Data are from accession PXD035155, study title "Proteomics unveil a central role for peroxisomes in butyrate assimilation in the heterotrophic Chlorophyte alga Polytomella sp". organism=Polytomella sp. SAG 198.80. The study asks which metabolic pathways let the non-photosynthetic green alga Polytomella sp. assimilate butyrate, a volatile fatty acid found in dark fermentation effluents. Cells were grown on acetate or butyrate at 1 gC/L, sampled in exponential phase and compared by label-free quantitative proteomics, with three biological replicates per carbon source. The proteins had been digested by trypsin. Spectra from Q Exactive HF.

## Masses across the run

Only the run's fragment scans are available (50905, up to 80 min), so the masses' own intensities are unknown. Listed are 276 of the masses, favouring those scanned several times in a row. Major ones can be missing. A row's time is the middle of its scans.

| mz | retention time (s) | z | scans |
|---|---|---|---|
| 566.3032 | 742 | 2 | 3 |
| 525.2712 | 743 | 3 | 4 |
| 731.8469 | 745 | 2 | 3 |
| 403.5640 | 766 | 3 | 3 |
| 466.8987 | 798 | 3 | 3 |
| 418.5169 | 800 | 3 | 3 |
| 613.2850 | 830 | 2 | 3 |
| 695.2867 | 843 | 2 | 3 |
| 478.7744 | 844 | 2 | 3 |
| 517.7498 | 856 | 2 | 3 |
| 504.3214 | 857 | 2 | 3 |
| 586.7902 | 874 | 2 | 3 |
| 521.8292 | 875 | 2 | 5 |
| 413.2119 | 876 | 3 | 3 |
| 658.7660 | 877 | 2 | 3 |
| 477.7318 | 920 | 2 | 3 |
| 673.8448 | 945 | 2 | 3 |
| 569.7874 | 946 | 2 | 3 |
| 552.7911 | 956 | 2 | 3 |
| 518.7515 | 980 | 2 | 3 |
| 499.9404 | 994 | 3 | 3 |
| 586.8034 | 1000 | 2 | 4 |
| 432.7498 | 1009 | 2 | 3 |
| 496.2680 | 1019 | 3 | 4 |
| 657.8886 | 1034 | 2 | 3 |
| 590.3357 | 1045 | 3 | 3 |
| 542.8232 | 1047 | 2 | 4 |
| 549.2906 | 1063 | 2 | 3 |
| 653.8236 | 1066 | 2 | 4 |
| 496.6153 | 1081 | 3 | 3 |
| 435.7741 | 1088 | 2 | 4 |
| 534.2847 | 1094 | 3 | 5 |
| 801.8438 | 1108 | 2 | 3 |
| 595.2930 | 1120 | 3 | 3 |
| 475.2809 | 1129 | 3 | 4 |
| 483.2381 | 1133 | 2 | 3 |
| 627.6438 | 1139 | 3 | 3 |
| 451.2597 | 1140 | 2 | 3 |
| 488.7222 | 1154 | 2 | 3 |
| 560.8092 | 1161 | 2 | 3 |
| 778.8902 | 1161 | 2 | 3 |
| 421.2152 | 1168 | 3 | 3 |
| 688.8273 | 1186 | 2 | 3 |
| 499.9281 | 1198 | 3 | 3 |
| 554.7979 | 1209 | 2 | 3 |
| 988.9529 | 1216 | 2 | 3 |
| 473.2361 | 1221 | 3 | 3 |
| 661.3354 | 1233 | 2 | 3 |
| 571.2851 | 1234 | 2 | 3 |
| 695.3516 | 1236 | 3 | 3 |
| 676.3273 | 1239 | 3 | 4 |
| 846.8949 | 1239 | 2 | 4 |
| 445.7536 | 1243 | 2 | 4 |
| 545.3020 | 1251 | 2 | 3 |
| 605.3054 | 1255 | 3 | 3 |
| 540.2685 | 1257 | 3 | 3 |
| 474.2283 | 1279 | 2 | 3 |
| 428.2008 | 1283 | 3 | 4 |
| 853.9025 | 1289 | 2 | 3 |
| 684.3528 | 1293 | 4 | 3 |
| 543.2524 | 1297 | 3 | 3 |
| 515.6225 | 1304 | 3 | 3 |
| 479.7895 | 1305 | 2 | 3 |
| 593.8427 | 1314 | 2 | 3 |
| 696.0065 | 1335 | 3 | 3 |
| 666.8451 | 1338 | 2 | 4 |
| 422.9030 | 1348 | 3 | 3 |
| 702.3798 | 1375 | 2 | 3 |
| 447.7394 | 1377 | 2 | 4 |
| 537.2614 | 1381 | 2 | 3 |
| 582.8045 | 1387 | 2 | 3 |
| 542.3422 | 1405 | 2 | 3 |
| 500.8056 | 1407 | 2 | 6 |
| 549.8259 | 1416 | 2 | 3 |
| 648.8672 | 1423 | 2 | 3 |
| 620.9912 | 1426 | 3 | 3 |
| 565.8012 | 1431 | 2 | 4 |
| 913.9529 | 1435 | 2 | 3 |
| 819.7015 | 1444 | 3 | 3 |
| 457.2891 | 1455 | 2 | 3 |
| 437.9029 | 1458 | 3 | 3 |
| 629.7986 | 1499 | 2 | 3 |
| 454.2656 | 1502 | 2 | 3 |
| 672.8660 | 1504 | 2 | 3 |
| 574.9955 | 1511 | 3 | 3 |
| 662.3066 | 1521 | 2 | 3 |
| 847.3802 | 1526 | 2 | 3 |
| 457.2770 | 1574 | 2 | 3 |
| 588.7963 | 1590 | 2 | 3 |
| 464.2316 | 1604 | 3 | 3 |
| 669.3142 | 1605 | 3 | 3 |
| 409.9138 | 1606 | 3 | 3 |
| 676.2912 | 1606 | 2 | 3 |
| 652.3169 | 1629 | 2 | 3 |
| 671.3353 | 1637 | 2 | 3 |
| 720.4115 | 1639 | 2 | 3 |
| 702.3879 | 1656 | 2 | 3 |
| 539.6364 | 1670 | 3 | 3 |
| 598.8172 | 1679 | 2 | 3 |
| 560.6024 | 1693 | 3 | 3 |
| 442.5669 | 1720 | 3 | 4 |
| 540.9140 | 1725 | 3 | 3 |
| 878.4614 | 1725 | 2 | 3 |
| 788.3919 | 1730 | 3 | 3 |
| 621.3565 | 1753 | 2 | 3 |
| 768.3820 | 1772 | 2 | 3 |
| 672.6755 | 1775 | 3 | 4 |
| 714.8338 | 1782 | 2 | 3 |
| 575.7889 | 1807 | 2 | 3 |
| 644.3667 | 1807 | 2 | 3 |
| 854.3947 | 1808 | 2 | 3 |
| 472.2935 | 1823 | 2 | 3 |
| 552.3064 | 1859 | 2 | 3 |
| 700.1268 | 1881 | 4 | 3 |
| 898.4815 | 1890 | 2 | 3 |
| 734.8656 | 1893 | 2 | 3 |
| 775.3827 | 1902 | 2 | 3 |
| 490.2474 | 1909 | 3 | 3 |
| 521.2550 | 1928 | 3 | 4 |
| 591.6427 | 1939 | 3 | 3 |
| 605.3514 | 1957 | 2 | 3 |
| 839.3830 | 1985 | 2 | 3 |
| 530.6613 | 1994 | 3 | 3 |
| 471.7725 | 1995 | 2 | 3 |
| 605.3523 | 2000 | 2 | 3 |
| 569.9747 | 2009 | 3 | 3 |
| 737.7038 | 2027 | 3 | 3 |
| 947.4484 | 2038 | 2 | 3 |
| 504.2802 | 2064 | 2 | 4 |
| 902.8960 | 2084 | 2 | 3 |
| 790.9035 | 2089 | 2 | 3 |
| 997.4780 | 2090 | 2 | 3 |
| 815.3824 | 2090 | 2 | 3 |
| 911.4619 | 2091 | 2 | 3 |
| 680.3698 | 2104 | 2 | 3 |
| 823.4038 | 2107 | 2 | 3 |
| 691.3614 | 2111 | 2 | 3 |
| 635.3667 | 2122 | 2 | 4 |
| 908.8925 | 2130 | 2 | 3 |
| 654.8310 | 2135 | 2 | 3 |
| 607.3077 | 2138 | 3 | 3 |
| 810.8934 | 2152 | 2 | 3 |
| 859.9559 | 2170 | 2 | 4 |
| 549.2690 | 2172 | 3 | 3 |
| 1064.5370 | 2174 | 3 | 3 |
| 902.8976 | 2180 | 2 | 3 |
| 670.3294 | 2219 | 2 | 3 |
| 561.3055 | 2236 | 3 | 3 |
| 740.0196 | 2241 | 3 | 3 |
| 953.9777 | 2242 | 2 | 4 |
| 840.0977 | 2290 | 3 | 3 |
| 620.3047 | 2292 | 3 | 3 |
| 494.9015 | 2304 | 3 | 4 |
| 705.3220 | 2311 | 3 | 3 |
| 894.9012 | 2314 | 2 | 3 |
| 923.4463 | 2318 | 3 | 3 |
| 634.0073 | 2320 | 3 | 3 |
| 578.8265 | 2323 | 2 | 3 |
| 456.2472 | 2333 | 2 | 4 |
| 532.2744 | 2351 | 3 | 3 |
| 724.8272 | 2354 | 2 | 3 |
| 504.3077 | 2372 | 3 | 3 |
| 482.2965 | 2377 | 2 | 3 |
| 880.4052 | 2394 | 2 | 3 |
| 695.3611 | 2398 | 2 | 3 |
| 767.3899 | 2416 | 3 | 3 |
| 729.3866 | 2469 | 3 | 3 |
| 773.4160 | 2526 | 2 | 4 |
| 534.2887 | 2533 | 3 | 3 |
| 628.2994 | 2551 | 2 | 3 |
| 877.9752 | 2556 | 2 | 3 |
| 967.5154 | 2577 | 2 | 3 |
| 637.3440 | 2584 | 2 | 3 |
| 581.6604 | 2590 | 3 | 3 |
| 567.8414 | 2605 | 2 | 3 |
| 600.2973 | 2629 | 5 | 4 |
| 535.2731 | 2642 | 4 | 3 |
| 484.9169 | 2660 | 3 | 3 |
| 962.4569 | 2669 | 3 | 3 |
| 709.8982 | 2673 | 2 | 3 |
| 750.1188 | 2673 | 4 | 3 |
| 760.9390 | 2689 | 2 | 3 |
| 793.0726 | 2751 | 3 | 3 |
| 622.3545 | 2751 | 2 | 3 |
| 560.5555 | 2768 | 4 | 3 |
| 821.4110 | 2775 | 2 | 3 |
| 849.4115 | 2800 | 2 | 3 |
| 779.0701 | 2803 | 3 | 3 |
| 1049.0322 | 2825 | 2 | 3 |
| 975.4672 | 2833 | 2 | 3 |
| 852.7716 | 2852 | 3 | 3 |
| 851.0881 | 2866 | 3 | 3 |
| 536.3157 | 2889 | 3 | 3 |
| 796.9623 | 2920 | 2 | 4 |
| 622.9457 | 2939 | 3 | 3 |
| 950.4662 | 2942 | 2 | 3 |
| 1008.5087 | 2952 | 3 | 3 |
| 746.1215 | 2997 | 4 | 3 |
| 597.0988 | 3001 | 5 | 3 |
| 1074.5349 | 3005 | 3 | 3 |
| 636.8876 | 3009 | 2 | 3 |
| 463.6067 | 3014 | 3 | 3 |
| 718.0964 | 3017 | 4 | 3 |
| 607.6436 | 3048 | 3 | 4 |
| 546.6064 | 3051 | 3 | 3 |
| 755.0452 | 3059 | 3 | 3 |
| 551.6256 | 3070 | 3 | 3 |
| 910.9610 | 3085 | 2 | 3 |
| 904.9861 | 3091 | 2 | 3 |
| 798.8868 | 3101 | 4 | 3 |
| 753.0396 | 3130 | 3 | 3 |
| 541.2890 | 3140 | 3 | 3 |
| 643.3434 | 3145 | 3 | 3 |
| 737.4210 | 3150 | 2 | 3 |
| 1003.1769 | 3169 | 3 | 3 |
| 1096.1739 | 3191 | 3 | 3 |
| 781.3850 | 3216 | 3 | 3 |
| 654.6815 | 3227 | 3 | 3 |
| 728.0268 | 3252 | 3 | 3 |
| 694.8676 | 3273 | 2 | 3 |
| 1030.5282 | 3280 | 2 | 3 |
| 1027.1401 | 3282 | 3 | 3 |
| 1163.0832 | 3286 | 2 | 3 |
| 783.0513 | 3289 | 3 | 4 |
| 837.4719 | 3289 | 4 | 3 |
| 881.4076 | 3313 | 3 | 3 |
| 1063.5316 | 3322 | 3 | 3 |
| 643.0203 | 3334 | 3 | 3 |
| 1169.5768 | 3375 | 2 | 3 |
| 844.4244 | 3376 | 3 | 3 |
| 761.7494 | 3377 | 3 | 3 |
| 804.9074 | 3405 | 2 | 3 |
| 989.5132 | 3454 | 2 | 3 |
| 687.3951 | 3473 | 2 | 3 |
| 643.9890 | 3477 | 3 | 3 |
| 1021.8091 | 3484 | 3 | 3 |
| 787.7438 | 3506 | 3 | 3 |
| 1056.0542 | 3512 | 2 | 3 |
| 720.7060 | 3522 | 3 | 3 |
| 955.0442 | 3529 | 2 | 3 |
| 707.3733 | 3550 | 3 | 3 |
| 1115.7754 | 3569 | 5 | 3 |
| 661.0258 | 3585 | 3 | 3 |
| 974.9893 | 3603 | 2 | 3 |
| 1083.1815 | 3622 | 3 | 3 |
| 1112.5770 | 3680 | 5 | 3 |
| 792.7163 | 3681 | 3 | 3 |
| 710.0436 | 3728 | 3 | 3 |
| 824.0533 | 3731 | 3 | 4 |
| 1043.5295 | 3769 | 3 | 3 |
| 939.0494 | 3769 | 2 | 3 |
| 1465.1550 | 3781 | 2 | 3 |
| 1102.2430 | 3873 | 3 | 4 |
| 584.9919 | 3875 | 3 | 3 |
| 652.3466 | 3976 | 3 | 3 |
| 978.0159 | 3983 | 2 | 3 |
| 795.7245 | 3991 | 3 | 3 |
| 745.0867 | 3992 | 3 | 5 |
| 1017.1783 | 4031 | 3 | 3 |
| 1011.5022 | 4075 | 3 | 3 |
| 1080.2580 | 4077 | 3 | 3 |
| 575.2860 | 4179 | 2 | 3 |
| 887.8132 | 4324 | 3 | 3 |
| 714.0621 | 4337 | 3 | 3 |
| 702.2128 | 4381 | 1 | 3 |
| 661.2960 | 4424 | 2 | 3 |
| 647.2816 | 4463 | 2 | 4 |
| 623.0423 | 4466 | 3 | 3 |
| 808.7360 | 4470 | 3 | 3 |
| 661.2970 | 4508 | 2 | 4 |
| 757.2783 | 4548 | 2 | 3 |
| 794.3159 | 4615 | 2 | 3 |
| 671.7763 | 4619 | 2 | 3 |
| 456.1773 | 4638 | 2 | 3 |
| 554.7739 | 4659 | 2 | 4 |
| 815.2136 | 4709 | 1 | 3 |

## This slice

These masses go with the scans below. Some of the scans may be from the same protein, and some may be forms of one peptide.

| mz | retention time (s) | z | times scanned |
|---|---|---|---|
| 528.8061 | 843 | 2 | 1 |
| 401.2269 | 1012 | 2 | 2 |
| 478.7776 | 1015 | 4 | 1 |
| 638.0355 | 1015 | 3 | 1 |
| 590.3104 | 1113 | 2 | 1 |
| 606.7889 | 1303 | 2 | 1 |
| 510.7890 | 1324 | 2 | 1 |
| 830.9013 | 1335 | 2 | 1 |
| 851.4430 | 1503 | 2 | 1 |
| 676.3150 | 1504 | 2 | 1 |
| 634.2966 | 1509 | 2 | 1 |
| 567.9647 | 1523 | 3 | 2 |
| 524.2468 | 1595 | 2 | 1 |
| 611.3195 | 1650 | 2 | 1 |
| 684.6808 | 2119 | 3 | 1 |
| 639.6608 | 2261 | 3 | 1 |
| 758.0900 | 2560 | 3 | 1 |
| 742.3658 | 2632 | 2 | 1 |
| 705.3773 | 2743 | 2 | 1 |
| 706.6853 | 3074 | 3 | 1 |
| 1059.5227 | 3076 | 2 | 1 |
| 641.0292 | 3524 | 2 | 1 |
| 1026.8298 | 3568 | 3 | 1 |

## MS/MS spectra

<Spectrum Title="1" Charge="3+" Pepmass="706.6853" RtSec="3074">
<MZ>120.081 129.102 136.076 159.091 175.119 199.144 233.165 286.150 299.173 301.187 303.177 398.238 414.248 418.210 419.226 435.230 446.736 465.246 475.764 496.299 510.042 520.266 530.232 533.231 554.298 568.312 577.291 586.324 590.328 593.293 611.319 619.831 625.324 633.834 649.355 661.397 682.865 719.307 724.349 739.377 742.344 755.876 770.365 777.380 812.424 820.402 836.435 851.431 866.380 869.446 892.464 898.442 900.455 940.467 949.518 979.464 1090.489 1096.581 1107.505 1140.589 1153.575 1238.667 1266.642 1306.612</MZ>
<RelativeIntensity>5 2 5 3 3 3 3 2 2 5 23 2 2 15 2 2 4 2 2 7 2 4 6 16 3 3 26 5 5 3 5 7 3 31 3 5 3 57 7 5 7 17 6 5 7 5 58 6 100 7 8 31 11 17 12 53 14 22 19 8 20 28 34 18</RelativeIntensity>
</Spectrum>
Fragment ions: y1 (175.119); y2 (303.177); y3 (418.210); y4 (533.231); y5 (719.307); y6 (866.380); y7 (979.464); y8 (1107.505); y11 (1306.612); b2 (199.144); b9 (812.424); b10 (869.446); y2-NH3 (286.150); y8-NH3 (1090.489); b10-H2O (851.431); internal GLGA (299.173); imm. F (120.081); imm. W (159.091)
Ranked matches:
  VVMGPGTGLGAAQLFWDDQR | almost certain
Probably mixed in: VLREEQHFNLPM(+15.99)LGDYAVGQLFLPQDAHLR (5+, m/z 705.36): y4 (496.299); y7 (836.435); b7 (892.464); y8 (949.518); y9 (1096.581); b9 (1153.575)

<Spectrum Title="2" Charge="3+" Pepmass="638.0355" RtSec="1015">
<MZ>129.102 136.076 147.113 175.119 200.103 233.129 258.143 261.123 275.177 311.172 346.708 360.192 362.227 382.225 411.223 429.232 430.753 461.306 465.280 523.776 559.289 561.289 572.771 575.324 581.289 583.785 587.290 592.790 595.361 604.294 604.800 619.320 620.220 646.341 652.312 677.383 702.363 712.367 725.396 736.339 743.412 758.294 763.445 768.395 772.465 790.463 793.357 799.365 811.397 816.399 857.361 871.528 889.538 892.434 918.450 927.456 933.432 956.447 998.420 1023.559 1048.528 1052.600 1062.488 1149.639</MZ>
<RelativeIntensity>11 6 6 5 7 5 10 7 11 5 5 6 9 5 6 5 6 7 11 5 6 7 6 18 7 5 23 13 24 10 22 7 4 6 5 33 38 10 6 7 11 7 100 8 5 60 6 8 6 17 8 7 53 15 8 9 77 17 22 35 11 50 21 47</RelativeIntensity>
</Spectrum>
Fragment ions: y1 (147.113); y4 (461.306); y6 (677.383); y7 (790.463); y8 (889.538); y9 (1052.600); y10 (1149.639); y10 2+ (575.324); y14 2+ (743.412); b2 (200.103); b6 (595.361); b7 2+ (346.708); b8 (763.445); b8 2+ (382.225); b9 2+ (430.753); b10 (1023.559); y1-H2O (129.102); y7-H2O (772.465); y8-H2O (871.528); internal PY-CO (233.129); internal PY (261.123); internal PYV (360.192); internal VLTD (429.232); imm. Y (136.076)
Ranked matches:
  AQVKPAPAPYVLTDVSKK | almost certain

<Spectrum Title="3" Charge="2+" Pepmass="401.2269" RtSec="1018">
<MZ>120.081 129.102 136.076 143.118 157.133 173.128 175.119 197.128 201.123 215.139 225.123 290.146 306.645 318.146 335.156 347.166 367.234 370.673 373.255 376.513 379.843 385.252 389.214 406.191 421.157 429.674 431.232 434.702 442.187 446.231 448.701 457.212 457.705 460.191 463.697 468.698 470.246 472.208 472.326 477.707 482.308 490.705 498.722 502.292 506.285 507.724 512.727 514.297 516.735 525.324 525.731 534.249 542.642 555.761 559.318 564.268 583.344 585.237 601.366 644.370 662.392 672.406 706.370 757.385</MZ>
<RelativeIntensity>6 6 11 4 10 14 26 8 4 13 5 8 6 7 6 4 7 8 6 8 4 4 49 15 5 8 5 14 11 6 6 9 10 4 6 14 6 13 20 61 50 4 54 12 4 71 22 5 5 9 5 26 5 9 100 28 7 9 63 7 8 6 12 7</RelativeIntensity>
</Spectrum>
Fragment ions: y1 (175.119); y2 (290.146); y3 (389.214); y4 (502.292); y5 (559.318); y6 (672.406); b2-H2O (225.123); a2 (215.139)
Ranked matches:
  ELGLVDR | highly likely

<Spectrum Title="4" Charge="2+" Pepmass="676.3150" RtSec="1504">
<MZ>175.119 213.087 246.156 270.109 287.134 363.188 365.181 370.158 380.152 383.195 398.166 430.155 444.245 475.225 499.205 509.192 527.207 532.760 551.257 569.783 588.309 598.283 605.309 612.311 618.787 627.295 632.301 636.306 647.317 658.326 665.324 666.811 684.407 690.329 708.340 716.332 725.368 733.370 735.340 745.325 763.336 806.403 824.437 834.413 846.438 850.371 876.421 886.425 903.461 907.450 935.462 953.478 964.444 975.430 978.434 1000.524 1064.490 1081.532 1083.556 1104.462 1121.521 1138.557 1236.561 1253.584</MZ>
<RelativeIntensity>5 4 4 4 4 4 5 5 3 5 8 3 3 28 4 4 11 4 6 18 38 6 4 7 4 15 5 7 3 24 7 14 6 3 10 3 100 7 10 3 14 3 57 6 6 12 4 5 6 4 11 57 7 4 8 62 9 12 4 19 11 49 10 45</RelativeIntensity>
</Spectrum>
Fragment ions: y1 (175.119); y5 (605.309); y6 (733.370); y7 (846.438); y8 (903.461); y9 (1000.524); y2-NH3 (287.134); y6-NH3 (716.332); y10-CH4SO (1083.556)
Ranked matches:
  GM(+15.99)M(+15.99)PGIQGMLER | highly likely

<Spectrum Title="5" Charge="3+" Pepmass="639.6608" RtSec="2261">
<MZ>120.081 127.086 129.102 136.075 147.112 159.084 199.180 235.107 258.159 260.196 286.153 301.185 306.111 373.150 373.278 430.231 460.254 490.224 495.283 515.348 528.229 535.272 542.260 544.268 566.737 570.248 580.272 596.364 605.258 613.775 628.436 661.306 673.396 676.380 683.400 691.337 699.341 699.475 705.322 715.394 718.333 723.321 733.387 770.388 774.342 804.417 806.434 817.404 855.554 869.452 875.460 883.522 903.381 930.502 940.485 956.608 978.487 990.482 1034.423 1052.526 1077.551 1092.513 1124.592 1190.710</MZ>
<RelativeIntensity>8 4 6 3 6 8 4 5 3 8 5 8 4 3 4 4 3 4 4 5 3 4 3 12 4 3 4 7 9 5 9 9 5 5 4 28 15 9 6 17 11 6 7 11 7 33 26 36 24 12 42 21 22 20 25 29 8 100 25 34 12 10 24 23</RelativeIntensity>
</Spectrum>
Fragment ions: y1 (147.112); y2 (260.196); y3 (373.278); y5 (515.348); y6 (628.436); y7 (699.475); y9 (855.554); y10 (956.608); y12 (1190.710); y15 2+ (806.434); b3 (306.111); y1-H2O (129.102); imm. F (120.081)
Ranked matches:
  TGM(+15.99)FNC(+57.02)PHTGVALAALLK | almost certain

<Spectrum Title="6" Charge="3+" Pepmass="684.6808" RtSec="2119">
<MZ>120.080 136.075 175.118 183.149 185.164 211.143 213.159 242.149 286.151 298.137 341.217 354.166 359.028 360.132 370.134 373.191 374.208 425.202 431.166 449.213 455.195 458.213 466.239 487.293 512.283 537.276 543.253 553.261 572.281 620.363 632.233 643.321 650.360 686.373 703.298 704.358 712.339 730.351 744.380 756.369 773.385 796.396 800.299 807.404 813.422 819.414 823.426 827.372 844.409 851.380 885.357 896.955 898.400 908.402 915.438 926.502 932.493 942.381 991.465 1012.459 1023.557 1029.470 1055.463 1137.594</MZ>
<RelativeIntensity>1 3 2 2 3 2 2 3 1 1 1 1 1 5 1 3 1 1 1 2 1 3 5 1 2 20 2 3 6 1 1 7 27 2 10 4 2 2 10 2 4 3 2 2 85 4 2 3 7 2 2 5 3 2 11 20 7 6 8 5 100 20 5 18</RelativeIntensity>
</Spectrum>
Fragment ions: y1 (175.118); y3 (466.239); y4 (537.276); y5 (650.360); y6 (813.422); y7 (926.502); y8 (1023.557); y8 2+ (512.283); y9 (1137.594); b2 (213.159); b3 (373.191); b5 (572.281); b6 (643.321); b7 (730.351); b9 (915.438); b10 (1029.470); y2-NH3 (286.151); y3-NH3 (449.213); y6-NH3 (796.396); b7-H2O (712.339); b8-NH3 (827.372); b9-NH3 (898.400); a2 (185.164); internal PL-CO (183.149); internal PL (211.143); internal C(+57.02)AQ (360.132); internal PLY (374.208); internal C(+57.02)AQA (431.166); internal PLYL (487.293); imm. Y (136.075)
Ranked matches:
  LVC(+57.02)AQASNANPLYLAYQR | almost certain

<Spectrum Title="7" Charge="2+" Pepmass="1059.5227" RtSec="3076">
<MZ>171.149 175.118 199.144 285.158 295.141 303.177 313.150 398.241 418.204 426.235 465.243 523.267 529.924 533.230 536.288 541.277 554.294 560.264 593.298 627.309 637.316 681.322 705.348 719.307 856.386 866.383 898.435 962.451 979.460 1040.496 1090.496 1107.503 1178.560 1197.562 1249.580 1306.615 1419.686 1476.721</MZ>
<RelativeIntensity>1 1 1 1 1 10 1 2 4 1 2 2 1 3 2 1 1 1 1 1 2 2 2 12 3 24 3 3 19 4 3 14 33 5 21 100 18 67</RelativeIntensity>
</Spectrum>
The same neutral mass as scan 1, in a different charge state and at about the same time. The peaks in common include that scan's y2, y3, y4, y5, y6, y7, y8 and y11.
Fragment ions: y1 (175.118); y2 (303.177); y3 (418.204); y4 (533.230); y5 (719.307); y6 (866.383); y7 (979.460); y8 (1107.503); y9 (1178.560); y10 (1249.580); y11 (1306.615); y12 (1419.686); y13 (1476.721); b2 (199.144); b6 (541.277); y8-NH3 (1090.496); b6-H2O (523.267); a2 (171.149); internal GPGT (313.150); internal PGTGL (426.235)
Ranked matches:
  VVMGPGTGLGAAQLFWDDQR | almost certain

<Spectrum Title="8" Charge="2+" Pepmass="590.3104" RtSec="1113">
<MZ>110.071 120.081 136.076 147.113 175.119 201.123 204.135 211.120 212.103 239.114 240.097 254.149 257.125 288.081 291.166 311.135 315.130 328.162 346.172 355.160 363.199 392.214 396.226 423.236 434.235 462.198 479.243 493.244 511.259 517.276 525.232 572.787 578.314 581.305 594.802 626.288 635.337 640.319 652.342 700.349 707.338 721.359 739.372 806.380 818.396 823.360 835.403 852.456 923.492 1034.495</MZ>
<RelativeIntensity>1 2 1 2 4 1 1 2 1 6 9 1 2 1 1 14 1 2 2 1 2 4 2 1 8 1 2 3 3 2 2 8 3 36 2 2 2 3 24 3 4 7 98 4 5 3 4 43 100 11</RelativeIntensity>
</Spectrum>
Fragment ions: y1 (175.119); y3 (363.199); y4 (434.235); y5 (581.305); y6 (652.342); y7 (739.372); y8 (852.456); y9 (923.492); b2 (257.125); b3 (328.162); y3-NH3 (346.172); y7-H2O (721.359); y10-H2O 2+ (517.276); b2-H2O (239.114); b2-NH3 (240.097); b3-NH3 (311.135); b4-H2O (423.236); internal LS (201.123); imm. F (120.081)
Ranked matches:
  QQALSAFATSR | almost certain

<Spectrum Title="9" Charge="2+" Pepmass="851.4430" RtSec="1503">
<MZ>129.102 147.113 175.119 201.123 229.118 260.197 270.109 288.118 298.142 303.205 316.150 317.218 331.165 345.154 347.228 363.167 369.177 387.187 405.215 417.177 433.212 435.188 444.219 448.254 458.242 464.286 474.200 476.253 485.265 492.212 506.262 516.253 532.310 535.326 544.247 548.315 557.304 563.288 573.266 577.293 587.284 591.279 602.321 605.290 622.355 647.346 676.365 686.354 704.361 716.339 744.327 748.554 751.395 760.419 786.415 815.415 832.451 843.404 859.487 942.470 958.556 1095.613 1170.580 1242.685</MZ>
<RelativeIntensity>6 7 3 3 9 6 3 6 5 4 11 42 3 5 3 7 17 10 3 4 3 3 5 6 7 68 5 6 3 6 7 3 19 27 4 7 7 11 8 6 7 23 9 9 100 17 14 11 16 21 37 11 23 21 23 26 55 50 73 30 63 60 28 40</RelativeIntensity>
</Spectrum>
Fragment ions: y1 (147.113); y3 (303.205); y5 (532.310); y6 (647.346); y7 (760.419); y8 (859.487); y9 (958.556); y10 (1095.613); y10 2+ (548.315); y11 (1242.685); b7 (744.327); b8 (843.404); b9 (942.470); b11 (1170.580); y1-H2O (129.102); a7 (716.339); internal LD-CO (201.123); internal LD (229.118); internal TGE-H2O (270.109); internal TGE (288.118); internal GETF (435.188)
Ranked matches:
  ATGETFHVVLDTQGVK | almost certain

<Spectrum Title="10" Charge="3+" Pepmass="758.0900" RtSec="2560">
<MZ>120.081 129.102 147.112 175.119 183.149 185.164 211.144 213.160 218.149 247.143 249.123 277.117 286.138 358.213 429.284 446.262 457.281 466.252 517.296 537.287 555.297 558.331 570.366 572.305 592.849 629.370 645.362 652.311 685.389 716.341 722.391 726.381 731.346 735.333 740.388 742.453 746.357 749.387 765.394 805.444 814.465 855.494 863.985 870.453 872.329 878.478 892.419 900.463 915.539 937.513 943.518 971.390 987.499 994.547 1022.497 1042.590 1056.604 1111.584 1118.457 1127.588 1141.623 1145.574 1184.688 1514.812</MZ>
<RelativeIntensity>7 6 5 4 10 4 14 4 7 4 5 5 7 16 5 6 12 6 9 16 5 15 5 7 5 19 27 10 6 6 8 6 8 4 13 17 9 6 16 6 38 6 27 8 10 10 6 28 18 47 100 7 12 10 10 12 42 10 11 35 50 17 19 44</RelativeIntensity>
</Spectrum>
Fragment ions: y1 (147.112); y2 (218.149); y4 (446.262); y5 (517.296); y10 (943.518); y11 (1056.604); y12 (1184.688); y12 2+ (592.849); y17 2+ (863.985); y18 2+ (937.513); y20 2+ (1042.590); b3 (286.138); b6 (645.362); b14 (1514.812); b15 2+ (814.465); b17 2+ (878.478); y1-H2O (129.102); b14-NH3 2+ (749.387); b15-H2O 2+ (805.444); internal PL-CO (183.149); internal VI-CO (185.164); internal PL (211.144); internal VI (213.160); internal FV (247.143); internal PLF (358.213); internal PLFV (457.281); internal PLFVI (570.366); imm. F (120.081)
Ranked matches:
  STPLFVITNDKIGQLGAAEVAK | almost certain

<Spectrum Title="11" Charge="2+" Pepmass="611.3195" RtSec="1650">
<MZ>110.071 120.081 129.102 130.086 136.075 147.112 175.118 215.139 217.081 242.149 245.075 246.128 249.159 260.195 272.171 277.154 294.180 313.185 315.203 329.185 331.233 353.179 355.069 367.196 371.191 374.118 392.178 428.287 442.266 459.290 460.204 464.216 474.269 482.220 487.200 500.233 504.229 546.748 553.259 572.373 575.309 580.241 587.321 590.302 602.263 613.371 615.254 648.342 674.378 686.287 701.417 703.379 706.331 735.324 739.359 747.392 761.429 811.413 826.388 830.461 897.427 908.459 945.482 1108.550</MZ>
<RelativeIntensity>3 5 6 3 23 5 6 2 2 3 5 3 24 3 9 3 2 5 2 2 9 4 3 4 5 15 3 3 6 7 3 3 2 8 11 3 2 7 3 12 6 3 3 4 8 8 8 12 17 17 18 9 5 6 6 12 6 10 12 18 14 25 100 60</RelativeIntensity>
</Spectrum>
Fragment ions: y1 (147.112); y2 (260.195); y3 (331.233); y4 (459.290); y5 (572.373); y6 (701.417); y7 (830.461); y8 (945.482); y9 (1108.550); b2 (277.154); b3 (392.178); y1-H2O (129.102); y1-NH3 (130.086); y4-NH3 (442.266); a2 (249.159); internal DE-CO (217.081); internal LQ (242.149); internal DE (245.075); internal LQA (313.185); internal ELQ-H2O (353.179); internal ELQ (371.191); internal DEE (374.118); internal DEEL (487.200); internal EELQ (500.233); imm. Y (136.075)
Ranked matches:
  LYDEELQALK | almost certain
Probably mixed in: HPNLQIIAGNVVTGAQAK (3+, m/z 611.01): y5 (474.269); y6 (575.309); b5 (590.302); y7 (674.378)

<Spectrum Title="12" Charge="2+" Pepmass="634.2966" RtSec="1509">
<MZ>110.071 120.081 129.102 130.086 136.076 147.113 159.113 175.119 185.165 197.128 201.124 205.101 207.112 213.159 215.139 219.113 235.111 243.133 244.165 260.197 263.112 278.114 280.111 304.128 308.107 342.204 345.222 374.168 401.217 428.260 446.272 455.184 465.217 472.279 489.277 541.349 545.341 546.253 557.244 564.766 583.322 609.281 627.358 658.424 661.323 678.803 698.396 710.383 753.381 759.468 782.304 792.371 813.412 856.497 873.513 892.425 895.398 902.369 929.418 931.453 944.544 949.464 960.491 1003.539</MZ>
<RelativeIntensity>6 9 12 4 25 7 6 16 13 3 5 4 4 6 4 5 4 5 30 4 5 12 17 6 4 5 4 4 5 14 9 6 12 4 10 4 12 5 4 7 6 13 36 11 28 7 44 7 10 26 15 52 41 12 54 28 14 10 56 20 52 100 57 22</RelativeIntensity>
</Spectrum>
Fragment ions: y1 (175.119); y5 (627.358); y6 (698.396); y8 (960.491); b2 (308.107); a2 (280.111); imm. F (120.081)
Ranked matches:
  C(+57.02)FFDAPVQQR | almost certain
Probably mixed in: GTYANTLVTGIR (2+, m/z 633.35): y3 (345.222); y4 (446.272); y5 (545.341); y6 (658.424); y7 (759.468); y8 (873.513)

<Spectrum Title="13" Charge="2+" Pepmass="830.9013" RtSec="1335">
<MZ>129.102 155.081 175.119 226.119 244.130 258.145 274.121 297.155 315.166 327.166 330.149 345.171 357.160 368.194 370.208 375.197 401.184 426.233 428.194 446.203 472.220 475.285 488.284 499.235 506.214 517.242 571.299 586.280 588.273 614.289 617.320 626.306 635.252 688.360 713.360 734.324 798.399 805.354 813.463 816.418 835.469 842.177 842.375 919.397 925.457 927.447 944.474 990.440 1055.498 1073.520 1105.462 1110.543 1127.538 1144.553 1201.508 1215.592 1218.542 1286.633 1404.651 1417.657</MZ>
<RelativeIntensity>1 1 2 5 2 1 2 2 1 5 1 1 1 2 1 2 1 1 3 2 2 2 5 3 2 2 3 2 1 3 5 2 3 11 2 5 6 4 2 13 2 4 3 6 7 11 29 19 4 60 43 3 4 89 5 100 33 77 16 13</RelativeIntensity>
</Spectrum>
Fragment ions: y1 (175.119); y3 (375.197); y4 (488.284); y5 (617.320); y6 (688.360); y7 (816.418); y8 (944.474); y9 (1073.520); y10 (1144.553); y11 (1215.592); y12 (1286.633); y13 (1417.657); b3 (244.130); b5 (446.203); b6 (517.242); b7 (588.273); y7-H2O (798.399); y8-NH3 (927.447); y9-H2O (1055.498); y10-NH3 (1127.538); b2-H2O (155.081); b3-H2O (226.119); b4-H2O (357.160); b5-H2O (428.194); b6-H2O (499.235); internal AMA (274.121)
Ranked matches:
  ATAMAAAEQQAELAER | almost certain

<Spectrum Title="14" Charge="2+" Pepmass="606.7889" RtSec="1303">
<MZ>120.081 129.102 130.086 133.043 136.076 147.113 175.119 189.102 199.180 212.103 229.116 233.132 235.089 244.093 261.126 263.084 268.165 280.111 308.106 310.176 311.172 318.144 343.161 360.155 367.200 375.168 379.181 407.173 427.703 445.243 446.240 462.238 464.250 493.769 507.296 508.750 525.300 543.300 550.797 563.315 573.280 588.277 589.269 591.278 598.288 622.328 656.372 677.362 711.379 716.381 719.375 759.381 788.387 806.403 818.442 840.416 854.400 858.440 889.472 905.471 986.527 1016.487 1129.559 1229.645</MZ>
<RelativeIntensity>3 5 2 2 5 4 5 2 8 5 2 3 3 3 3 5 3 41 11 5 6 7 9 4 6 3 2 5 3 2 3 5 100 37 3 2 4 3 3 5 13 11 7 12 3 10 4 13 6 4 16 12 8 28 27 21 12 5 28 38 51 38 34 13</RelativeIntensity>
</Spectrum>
Fragment ions: y1 (147.113); y2 (310.176); y3 (367.200); y4 (464.250); y5 (563.315); y6 (677.362); y7 (806.403); y8 (905.471); b2 (308.106); b3 (407.173); y1-H2O (129.102); y1-NH3 (130.086); y4-H2O (446.240); y7-H2O (788.387); a1 (133.043); a2 (280.111); a3 (379.181); internal NVP (311.172); internal PGY (318.144); internal VEN (343.161); imm. F (120.081); imm. Y (136.076)
Ranked matches:
  C(+57.02)FVENVPGYK | almost certain

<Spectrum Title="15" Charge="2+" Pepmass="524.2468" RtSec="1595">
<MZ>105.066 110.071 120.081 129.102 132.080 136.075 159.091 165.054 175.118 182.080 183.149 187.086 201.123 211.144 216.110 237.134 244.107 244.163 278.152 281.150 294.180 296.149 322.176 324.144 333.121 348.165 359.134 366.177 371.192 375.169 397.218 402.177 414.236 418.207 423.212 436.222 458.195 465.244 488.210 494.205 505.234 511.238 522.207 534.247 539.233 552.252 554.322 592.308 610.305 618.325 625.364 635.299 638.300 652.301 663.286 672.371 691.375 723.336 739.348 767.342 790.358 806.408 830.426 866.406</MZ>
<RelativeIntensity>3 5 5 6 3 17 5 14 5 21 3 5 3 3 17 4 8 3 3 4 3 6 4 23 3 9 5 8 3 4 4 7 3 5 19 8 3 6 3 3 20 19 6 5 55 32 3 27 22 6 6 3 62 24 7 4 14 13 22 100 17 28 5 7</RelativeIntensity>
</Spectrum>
Fragment ions: y1 (182.080); y2 (281.150); b3 (402.177); b4 (539.233); b5 (638.300); b6 (767.342); b7 (866.406); b4-NH3 (522.207); b6-H2O 2+ (375.169); a4 (511.238); a5 (610.305); a6 (739.348); internal HVE-H2O (348.165); internal HVE (366.177); internal WHV (423.212); internal HVEV (465.244); internal WHVE (552.252); imm. H (110.071); imm. Y (136.075); imm. W (159.091)
Ranked matches:
  SQWHVEVY | almost certain

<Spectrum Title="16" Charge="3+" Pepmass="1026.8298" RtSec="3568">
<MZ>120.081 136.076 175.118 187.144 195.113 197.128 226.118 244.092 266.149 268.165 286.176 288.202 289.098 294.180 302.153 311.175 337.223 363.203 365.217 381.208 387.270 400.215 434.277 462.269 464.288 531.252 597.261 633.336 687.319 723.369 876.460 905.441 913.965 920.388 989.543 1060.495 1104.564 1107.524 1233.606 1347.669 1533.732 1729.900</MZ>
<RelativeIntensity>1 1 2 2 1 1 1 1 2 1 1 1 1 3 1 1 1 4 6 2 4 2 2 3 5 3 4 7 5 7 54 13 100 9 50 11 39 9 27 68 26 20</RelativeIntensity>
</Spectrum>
Fragment ions: y1 (175.118); y2 (288.202); y3 (387.270); y5 (633.336); y8 (876.460); y9 (989.543); y10 (1104.564); y11 (1233.606); y12 (1347.669); y14 (1533.732); y16 (1729.900); y17 2+ (913.965); b3 (286.176); b4 (400.215); b5 (531.252); b8 (920.388); y17-NH3 2+ (905.441); b2-H2O (197.128); b3-H2O (268.165); a2 (187.144); internal PP (195.113); internal NE (244.092); internal C(+57.02)Q (289.098); internal PPV (294.180); imm. F (120.081)
Ranked matches:
  TLANMTC(+57.02)QFANPPVSVNEDLGSVMDVIR | almost certain

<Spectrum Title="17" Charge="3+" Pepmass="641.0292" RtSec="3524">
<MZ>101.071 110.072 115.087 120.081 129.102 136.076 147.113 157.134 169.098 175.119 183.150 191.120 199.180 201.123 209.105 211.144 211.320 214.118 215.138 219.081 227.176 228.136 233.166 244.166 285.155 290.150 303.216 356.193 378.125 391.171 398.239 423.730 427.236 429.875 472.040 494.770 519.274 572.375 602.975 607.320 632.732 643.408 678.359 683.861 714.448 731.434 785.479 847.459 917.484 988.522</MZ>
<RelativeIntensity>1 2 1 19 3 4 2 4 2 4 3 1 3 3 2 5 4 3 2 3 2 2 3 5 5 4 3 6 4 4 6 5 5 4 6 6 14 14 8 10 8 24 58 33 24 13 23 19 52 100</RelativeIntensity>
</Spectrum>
Fragment ions: y1 (147.113); y6 (572.375); y7 (643.408); y8 (714.448); y9 (785.479); b6 (607.320); b7 (678.359); b9 2+ (423.730); b10 (917.484); b11 (988.522); b11 2+ (494.770); y1-H2O (129.102); a2 (115.087); internal AP (169.098); internal HA (209.105); internal AAA (214.118); internal AAAA (285.155); internal AAF (290.150); imm. H (110.072); imm. F (120.081)
Ranked matches:
  AADLVHAPAAAFAAAAAALVK with an M+1 precursor | almost certain

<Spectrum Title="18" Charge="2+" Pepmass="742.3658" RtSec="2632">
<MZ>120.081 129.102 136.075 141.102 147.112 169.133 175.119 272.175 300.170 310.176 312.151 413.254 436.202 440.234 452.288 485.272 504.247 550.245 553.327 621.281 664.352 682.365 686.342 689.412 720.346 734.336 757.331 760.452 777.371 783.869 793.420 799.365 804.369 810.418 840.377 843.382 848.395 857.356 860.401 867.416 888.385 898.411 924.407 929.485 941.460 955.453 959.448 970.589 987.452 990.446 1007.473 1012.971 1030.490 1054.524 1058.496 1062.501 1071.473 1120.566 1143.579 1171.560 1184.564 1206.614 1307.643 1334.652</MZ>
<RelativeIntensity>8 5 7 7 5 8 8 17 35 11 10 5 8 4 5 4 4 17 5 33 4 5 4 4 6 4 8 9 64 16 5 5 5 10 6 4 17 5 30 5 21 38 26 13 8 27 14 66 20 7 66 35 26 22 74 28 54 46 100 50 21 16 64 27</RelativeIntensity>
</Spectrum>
Fragment ions: y1 (147.112); y4 (436.202); y5 (550.245); y6 (621.281); y7 (720.346); y8 (777.371); y9 (924.407); y10 (1071.473); y11 (1184.564); b2 (300.170); b3 (413.254); y1-H2O (129.102); y10-CH4SO (1007.473); y11-CH4SO (1120.566); a2 (272.175); imm. F (120.081)
Ranked matches:
  LWLFM(+15.99)GVANSDSK | almost certain

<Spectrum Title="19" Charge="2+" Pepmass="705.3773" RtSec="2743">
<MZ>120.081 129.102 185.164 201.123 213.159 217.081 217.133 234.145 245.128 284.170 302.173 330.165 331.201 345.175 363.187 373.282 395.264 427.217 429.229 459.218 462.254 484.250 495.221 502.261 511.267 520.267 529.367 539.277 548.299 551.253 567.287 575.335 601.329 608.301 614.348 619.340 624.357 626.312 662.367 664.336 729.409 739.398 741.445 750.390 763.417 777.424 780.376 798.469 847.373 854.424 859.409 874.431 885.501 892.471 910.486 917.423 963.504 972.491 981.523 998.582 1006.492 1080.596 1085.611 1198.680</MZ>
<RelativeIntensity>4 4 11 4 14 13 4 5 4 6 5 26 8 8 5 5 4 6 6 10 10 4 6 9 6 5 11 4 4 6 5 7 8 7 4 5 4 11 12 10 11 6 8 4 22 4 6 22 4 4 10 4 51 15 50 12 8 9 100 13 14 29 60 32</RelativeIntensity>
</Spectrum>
Fragment ions: y2 (234.145); y3 (363.187); y4 (462.254); y5 (575.335); y6 (662.367); y7 (763.417); y8 (910.486); y9 (981.523); y10 (1080.596); b2 (217.081); b3 (330.165); b4 (429.229); y1-H2O (129.102); y3-H2O (345.175); y8-H2O (892.471); y9-H2O (963.504); a3 (302.173); internal LV-CO (185.164); internal SL (201.123); internal LV (213.159); imm. F (120.081)
Ranked matches:
  TDLVAFTSLVESK | almost certain

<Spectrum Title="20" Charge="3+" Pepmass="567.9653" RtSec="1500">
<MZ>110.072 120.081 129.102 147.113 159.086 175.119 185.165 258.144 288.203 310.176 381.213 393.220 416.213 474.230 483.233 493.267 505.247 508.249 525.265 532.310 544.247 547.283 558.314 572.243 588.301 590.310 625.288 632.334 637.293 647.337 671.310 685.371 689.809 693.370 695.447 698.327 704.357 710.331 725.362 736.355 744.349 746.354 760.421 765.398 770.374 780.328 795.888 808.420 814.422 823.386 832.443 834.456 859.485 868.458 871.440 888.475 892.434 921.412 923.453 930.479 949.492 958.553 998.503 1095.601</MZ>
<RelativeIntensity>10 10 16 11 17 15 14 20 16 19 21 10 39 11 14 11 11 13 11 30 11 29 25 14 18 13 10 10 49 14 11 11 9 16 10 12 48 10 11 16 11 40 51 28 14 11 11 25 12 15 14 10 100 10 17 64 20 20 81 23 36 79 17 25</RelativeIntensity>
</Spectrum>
Same neutral mass as scan 9, in a different charge state and at about the same time. The peaks in common include that scan's y1, y5, y6, y7, y8, y9 and y10.
Fragment ions: y1 (147.113); y5 (532.310); y6 (647.337); y7 (760.421); y8 (859.485); y9 (958.553); y10 (1095.601); y14 2+ (765.398); y1-H2O (129.102); y5-NH3 2+ (258.144); imm. H (110.072); imm. F (120.081)
Ranked matches:
  ATGETFHVVLDTQGVK | almost certain

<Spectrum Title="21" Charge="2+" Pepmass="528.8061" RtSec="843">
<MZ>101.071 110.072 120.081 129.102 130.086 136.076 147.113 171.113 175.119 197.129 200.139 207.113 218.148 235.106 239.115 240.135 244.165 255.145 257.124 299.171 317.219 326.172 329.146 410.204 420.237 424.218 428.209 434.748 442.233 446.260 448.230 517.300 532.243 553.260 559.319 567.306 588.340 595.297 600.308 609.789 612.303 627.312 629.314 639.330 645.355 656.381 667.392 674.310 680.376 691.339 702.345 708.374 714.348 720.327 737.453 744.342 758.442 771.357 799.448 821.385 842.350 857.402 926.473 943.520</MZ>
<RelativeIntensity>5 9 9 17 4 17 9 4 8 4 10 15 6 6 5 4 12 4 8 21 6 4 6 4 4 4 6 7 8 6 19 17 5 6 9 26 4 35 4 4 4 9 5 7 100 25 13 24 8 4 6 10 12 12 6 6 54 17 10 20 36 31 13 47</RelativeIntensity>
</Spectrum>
Compared with scan 10, this peptide measures about 1215.65 Da lighter. Shared peaks include that scan's y1, y2, y4, y5 and y10.
Fragment ions: y1 (147.113); y2 (218.148); y3 (317.219); y4 (446.260); y5 (517.300); y6 (588.340); y7 (645.355); y8 (758.442); y10 (943.520); b2 (171.113); b3 (299.171); y1-H2O (129.102); y1-NH3 (130.086); y2-H2O (200.139); y9-H2O 2+ (434.748); internal GAAE (329.146); imm. Q (101.071)
Ranked matches:
  IGQLGAAEVAK | almost certain

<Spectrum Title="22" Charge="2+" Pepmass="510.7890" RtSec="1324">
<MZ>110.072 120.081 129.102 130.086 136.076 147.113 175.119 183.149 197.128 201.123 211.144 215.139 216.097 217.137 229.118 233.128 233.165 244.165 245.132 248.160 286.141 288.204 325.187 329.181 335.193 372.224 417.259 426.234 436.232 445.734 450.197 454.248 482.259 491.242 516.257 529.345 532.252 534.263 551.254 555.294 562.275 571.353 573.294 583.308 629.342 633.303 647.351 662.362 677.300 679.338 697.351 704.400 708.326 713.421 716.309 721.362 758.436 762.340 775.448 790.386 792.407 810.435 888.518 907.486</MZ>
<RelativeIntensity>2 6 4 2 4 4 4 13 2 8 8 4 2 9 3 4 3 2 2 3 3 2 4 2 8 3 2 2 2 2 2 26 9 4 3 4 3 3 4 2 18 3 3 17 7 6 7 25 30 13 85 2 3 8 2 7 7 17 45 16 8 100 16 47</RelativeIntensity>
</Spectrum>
Fragment ions: y1 (147.113); y2 (248.160); y3 (335.193); y4 (482.259); y5 (583.308); y6 (697.351); y7 (810.435); y8 (907.486); y8 2+ (454.248); b2 (211.144); y1-H2O (129.102); y1-NH3 (130.086); y6-H2O (679.338); y8-NH3 2+ (445.734); a2 (183.149); internal NT (216.097); internal PLN (325.187); internal LNT (329.181); internal PLNT (426.234); internal NTFS (450.197); imm. F (120.081)
Ranked matches:
  LPLNTFSTK | almost certain

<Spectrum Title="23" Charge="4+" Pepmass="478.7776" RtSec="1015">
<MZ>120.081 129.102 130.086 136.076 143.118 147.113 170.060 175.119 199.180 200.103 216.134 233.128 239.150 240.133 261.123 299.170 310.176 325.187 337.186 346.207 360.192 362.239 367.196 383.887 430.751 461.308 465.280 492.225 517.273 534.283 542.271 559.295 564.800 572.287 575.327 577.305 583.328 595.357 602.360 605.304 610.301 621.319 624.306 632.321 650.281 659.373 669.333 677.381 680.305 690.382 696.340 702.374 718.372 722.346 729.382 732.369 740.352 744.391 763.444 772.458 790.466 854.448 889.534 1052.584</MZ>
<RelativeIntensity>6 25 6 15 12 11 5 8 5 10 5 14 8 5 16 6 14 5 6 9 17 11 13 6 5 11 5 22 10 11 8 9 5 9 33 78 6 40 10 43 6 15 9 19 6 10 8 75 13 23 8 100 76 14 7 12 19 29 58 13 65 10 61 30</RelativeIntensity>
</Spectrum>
The same neutral mass as scan 2, in a different charge state and at about the same time. Shared peaks include scan 2's b8, b9 2+, y1, y4, y6, y7, y8 and y10 2+.
Fragment ions: y1 (147.113); y3 (362.239); y4 (461.308); y6 (677.381); y7 (790.466); y8 (889.534); y10 2+ (575.327); y10 3+ (383.887); y12 2+ (659.373); b2 (200.103); b3 (299.170); b6 (595.357); b8 (763.444); b9 2+ (430.751); y1-H2O (129.102); y1-NH3 (130.086); y7-H2O (772.458); internal APA (240.133); internal PAPA (337.186); internal PYV (360.192); imm. Y (136.076)
Ranked matches:
  AQVKPAPAPYVLTDVSKK | almost certain

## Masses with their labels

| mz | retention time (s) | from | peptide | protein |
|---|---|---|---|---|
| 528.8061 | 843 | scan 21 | IGQLGAAEVAK | Glucokinase (A0A7S0UVV6) |
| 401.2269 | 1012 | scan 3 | ELGLVDR | threonine synthase (A0A7S0UUJ2) |
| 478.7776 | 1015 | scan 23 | AQVKPAPAPYVLTDVSKK | ferredoxin--NADP(+) reductase (A0A7S0YNY5) |
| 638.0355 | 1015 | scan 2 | AQVKPAPAPYVLTDVSKK | ferredoxin--NADP(+) reductase (A0A7S0YNY5) |
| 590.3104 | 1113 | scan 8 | QQALSAFATSR | Glucokinase (A0A7S0UVV6) |
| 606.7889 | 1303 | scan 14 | C(+57.02)FVENVPGYK | ferredoxin--NADP(+) reductase (A0A7S0YNY5) |
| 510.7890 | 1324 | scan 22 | LPLNTFSTK | ferredoxin--NADP(+) reductase (A0A7S0YNY5) |
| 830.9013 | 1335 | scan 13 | ATAMAAAEQQAELAER | Mitochondrial outer membrane transport complex Sam37/metaxin N-terminal domain-containing protein (A0A7S0YDQ1) |
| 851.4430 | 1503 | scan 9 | ATGETFHVVLDTQGVK | ferredoxin--NADP(+) reductase (A0A7S0YNY5) |
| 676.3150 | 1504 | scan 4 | GM(+15.99)M(+15.99)PGIQGMLER | ferredoxin--NADP(+) reductase (A0A7S0YNY5) |
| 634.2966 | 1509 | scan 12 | C(+57.02)FFDAPVQQR | Ribosome biogenesis protein BMS1/TSR1 C-terminal domain-containing protein (A0A7S0VFX9) |
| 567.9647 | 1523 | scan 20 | ATGETFHVVLDTQGVK | ferredoxin--NADP(+) reductase (A0A7S0YNY5) |
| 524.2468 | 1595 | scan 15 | SQWHVEVY | ferredoxin--NADP(+) reductase (A0A7S0YNY5) |
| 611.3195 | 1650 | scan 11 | LYDEELQALK | ferredoxin--NADP(+) reductase (A0A7S0YNY5) |
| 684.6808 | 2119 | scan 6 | LVC(+57.02)AQASNANPLYLAYQR | threonine synthase (A0A7S0UUJ2) |
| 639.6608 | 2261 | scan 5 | TGM(+15.99)FNC(+57.02)PHTGVALAALLK | threonine synthase (A0A7S0UUJ2) |
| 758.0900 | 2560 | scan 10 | STPLFVITNDKIGQLGAAEVAK | Glucokinase (A0A7S0UVV6) |
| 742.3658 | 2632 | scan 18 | LWLFM(+15.99)GVANSDSK | ferredoxin--NADP(+) reductase (A0A7S0YNY5) |
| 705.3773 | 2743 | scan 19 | TDLVAFTSLVESK | Mitochondrial outer membrane transport complex Sam37/metaxin N-terminal domain-containing protein (A0A7S0YDQ1) |
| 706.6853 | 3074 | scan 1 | VVMGPGTGLGAAQLFWDDQR | Glucokinase (A0A7S0UVV6) |
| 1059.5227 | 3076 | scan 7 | VVMGPGTGLGAAQLFWDDQR | Glucokinase (A0A7S0UVV6) |
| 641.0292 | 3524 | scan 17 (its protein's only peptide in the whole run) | AADLVHAPAAAFAAAAAALVK with an M+1 precursor | Dihydrolipoyl dehydrogenase (A0A7S0VC90) (rests on one peptide) |
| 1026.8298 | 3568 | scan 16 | TLANMTC(+57.02)QFANPPVSVNEDLGSVMDVIR | threonine synthase (A0A7S0UUJ2) |

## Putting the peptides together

- Scans 1, 7, 8, 10 and 21: 4 peptides of Glucokinase (PPAR00522_LOCUS4060, A0A7S0UVV6, Polytomella parva). These scans cover residues 185-204, 226-236 and 360-381 of its 386 residues.
- Scans 2, 4, 9, 11, 14, 15, 18, 20, 22 and 23: 8 peptides of ferredoxin--NADP(+) reductase (PPAR00522_LOCUS18055, A0A7S0YNY5, Polytomella parva). These scans cover residues 27-44, 55-63, 81-96, 219-228, 233-255, 310-321 and 341-348 of its 348 residues.
- Scans 3, 5, 6 and 16: 4 peptides of threonine synthase (PPAR00522_LOCUS4653, A0A7S0UUJ2, Polytomella parva). These scans cover residues 61-67, 71-88, 153-170 and 205-232 of its 238 residues.
- Scans 13 and 19: 2 peptides of Mitochondrial outer membrane transport complex Sam37/metaxin N-terminal domain-containing protein (PPAR00522_LOCUS10786, A0A7S0YDQ1, Polytomella parva). These scans cover residues 94-106 and 423-438 of its 480 residues.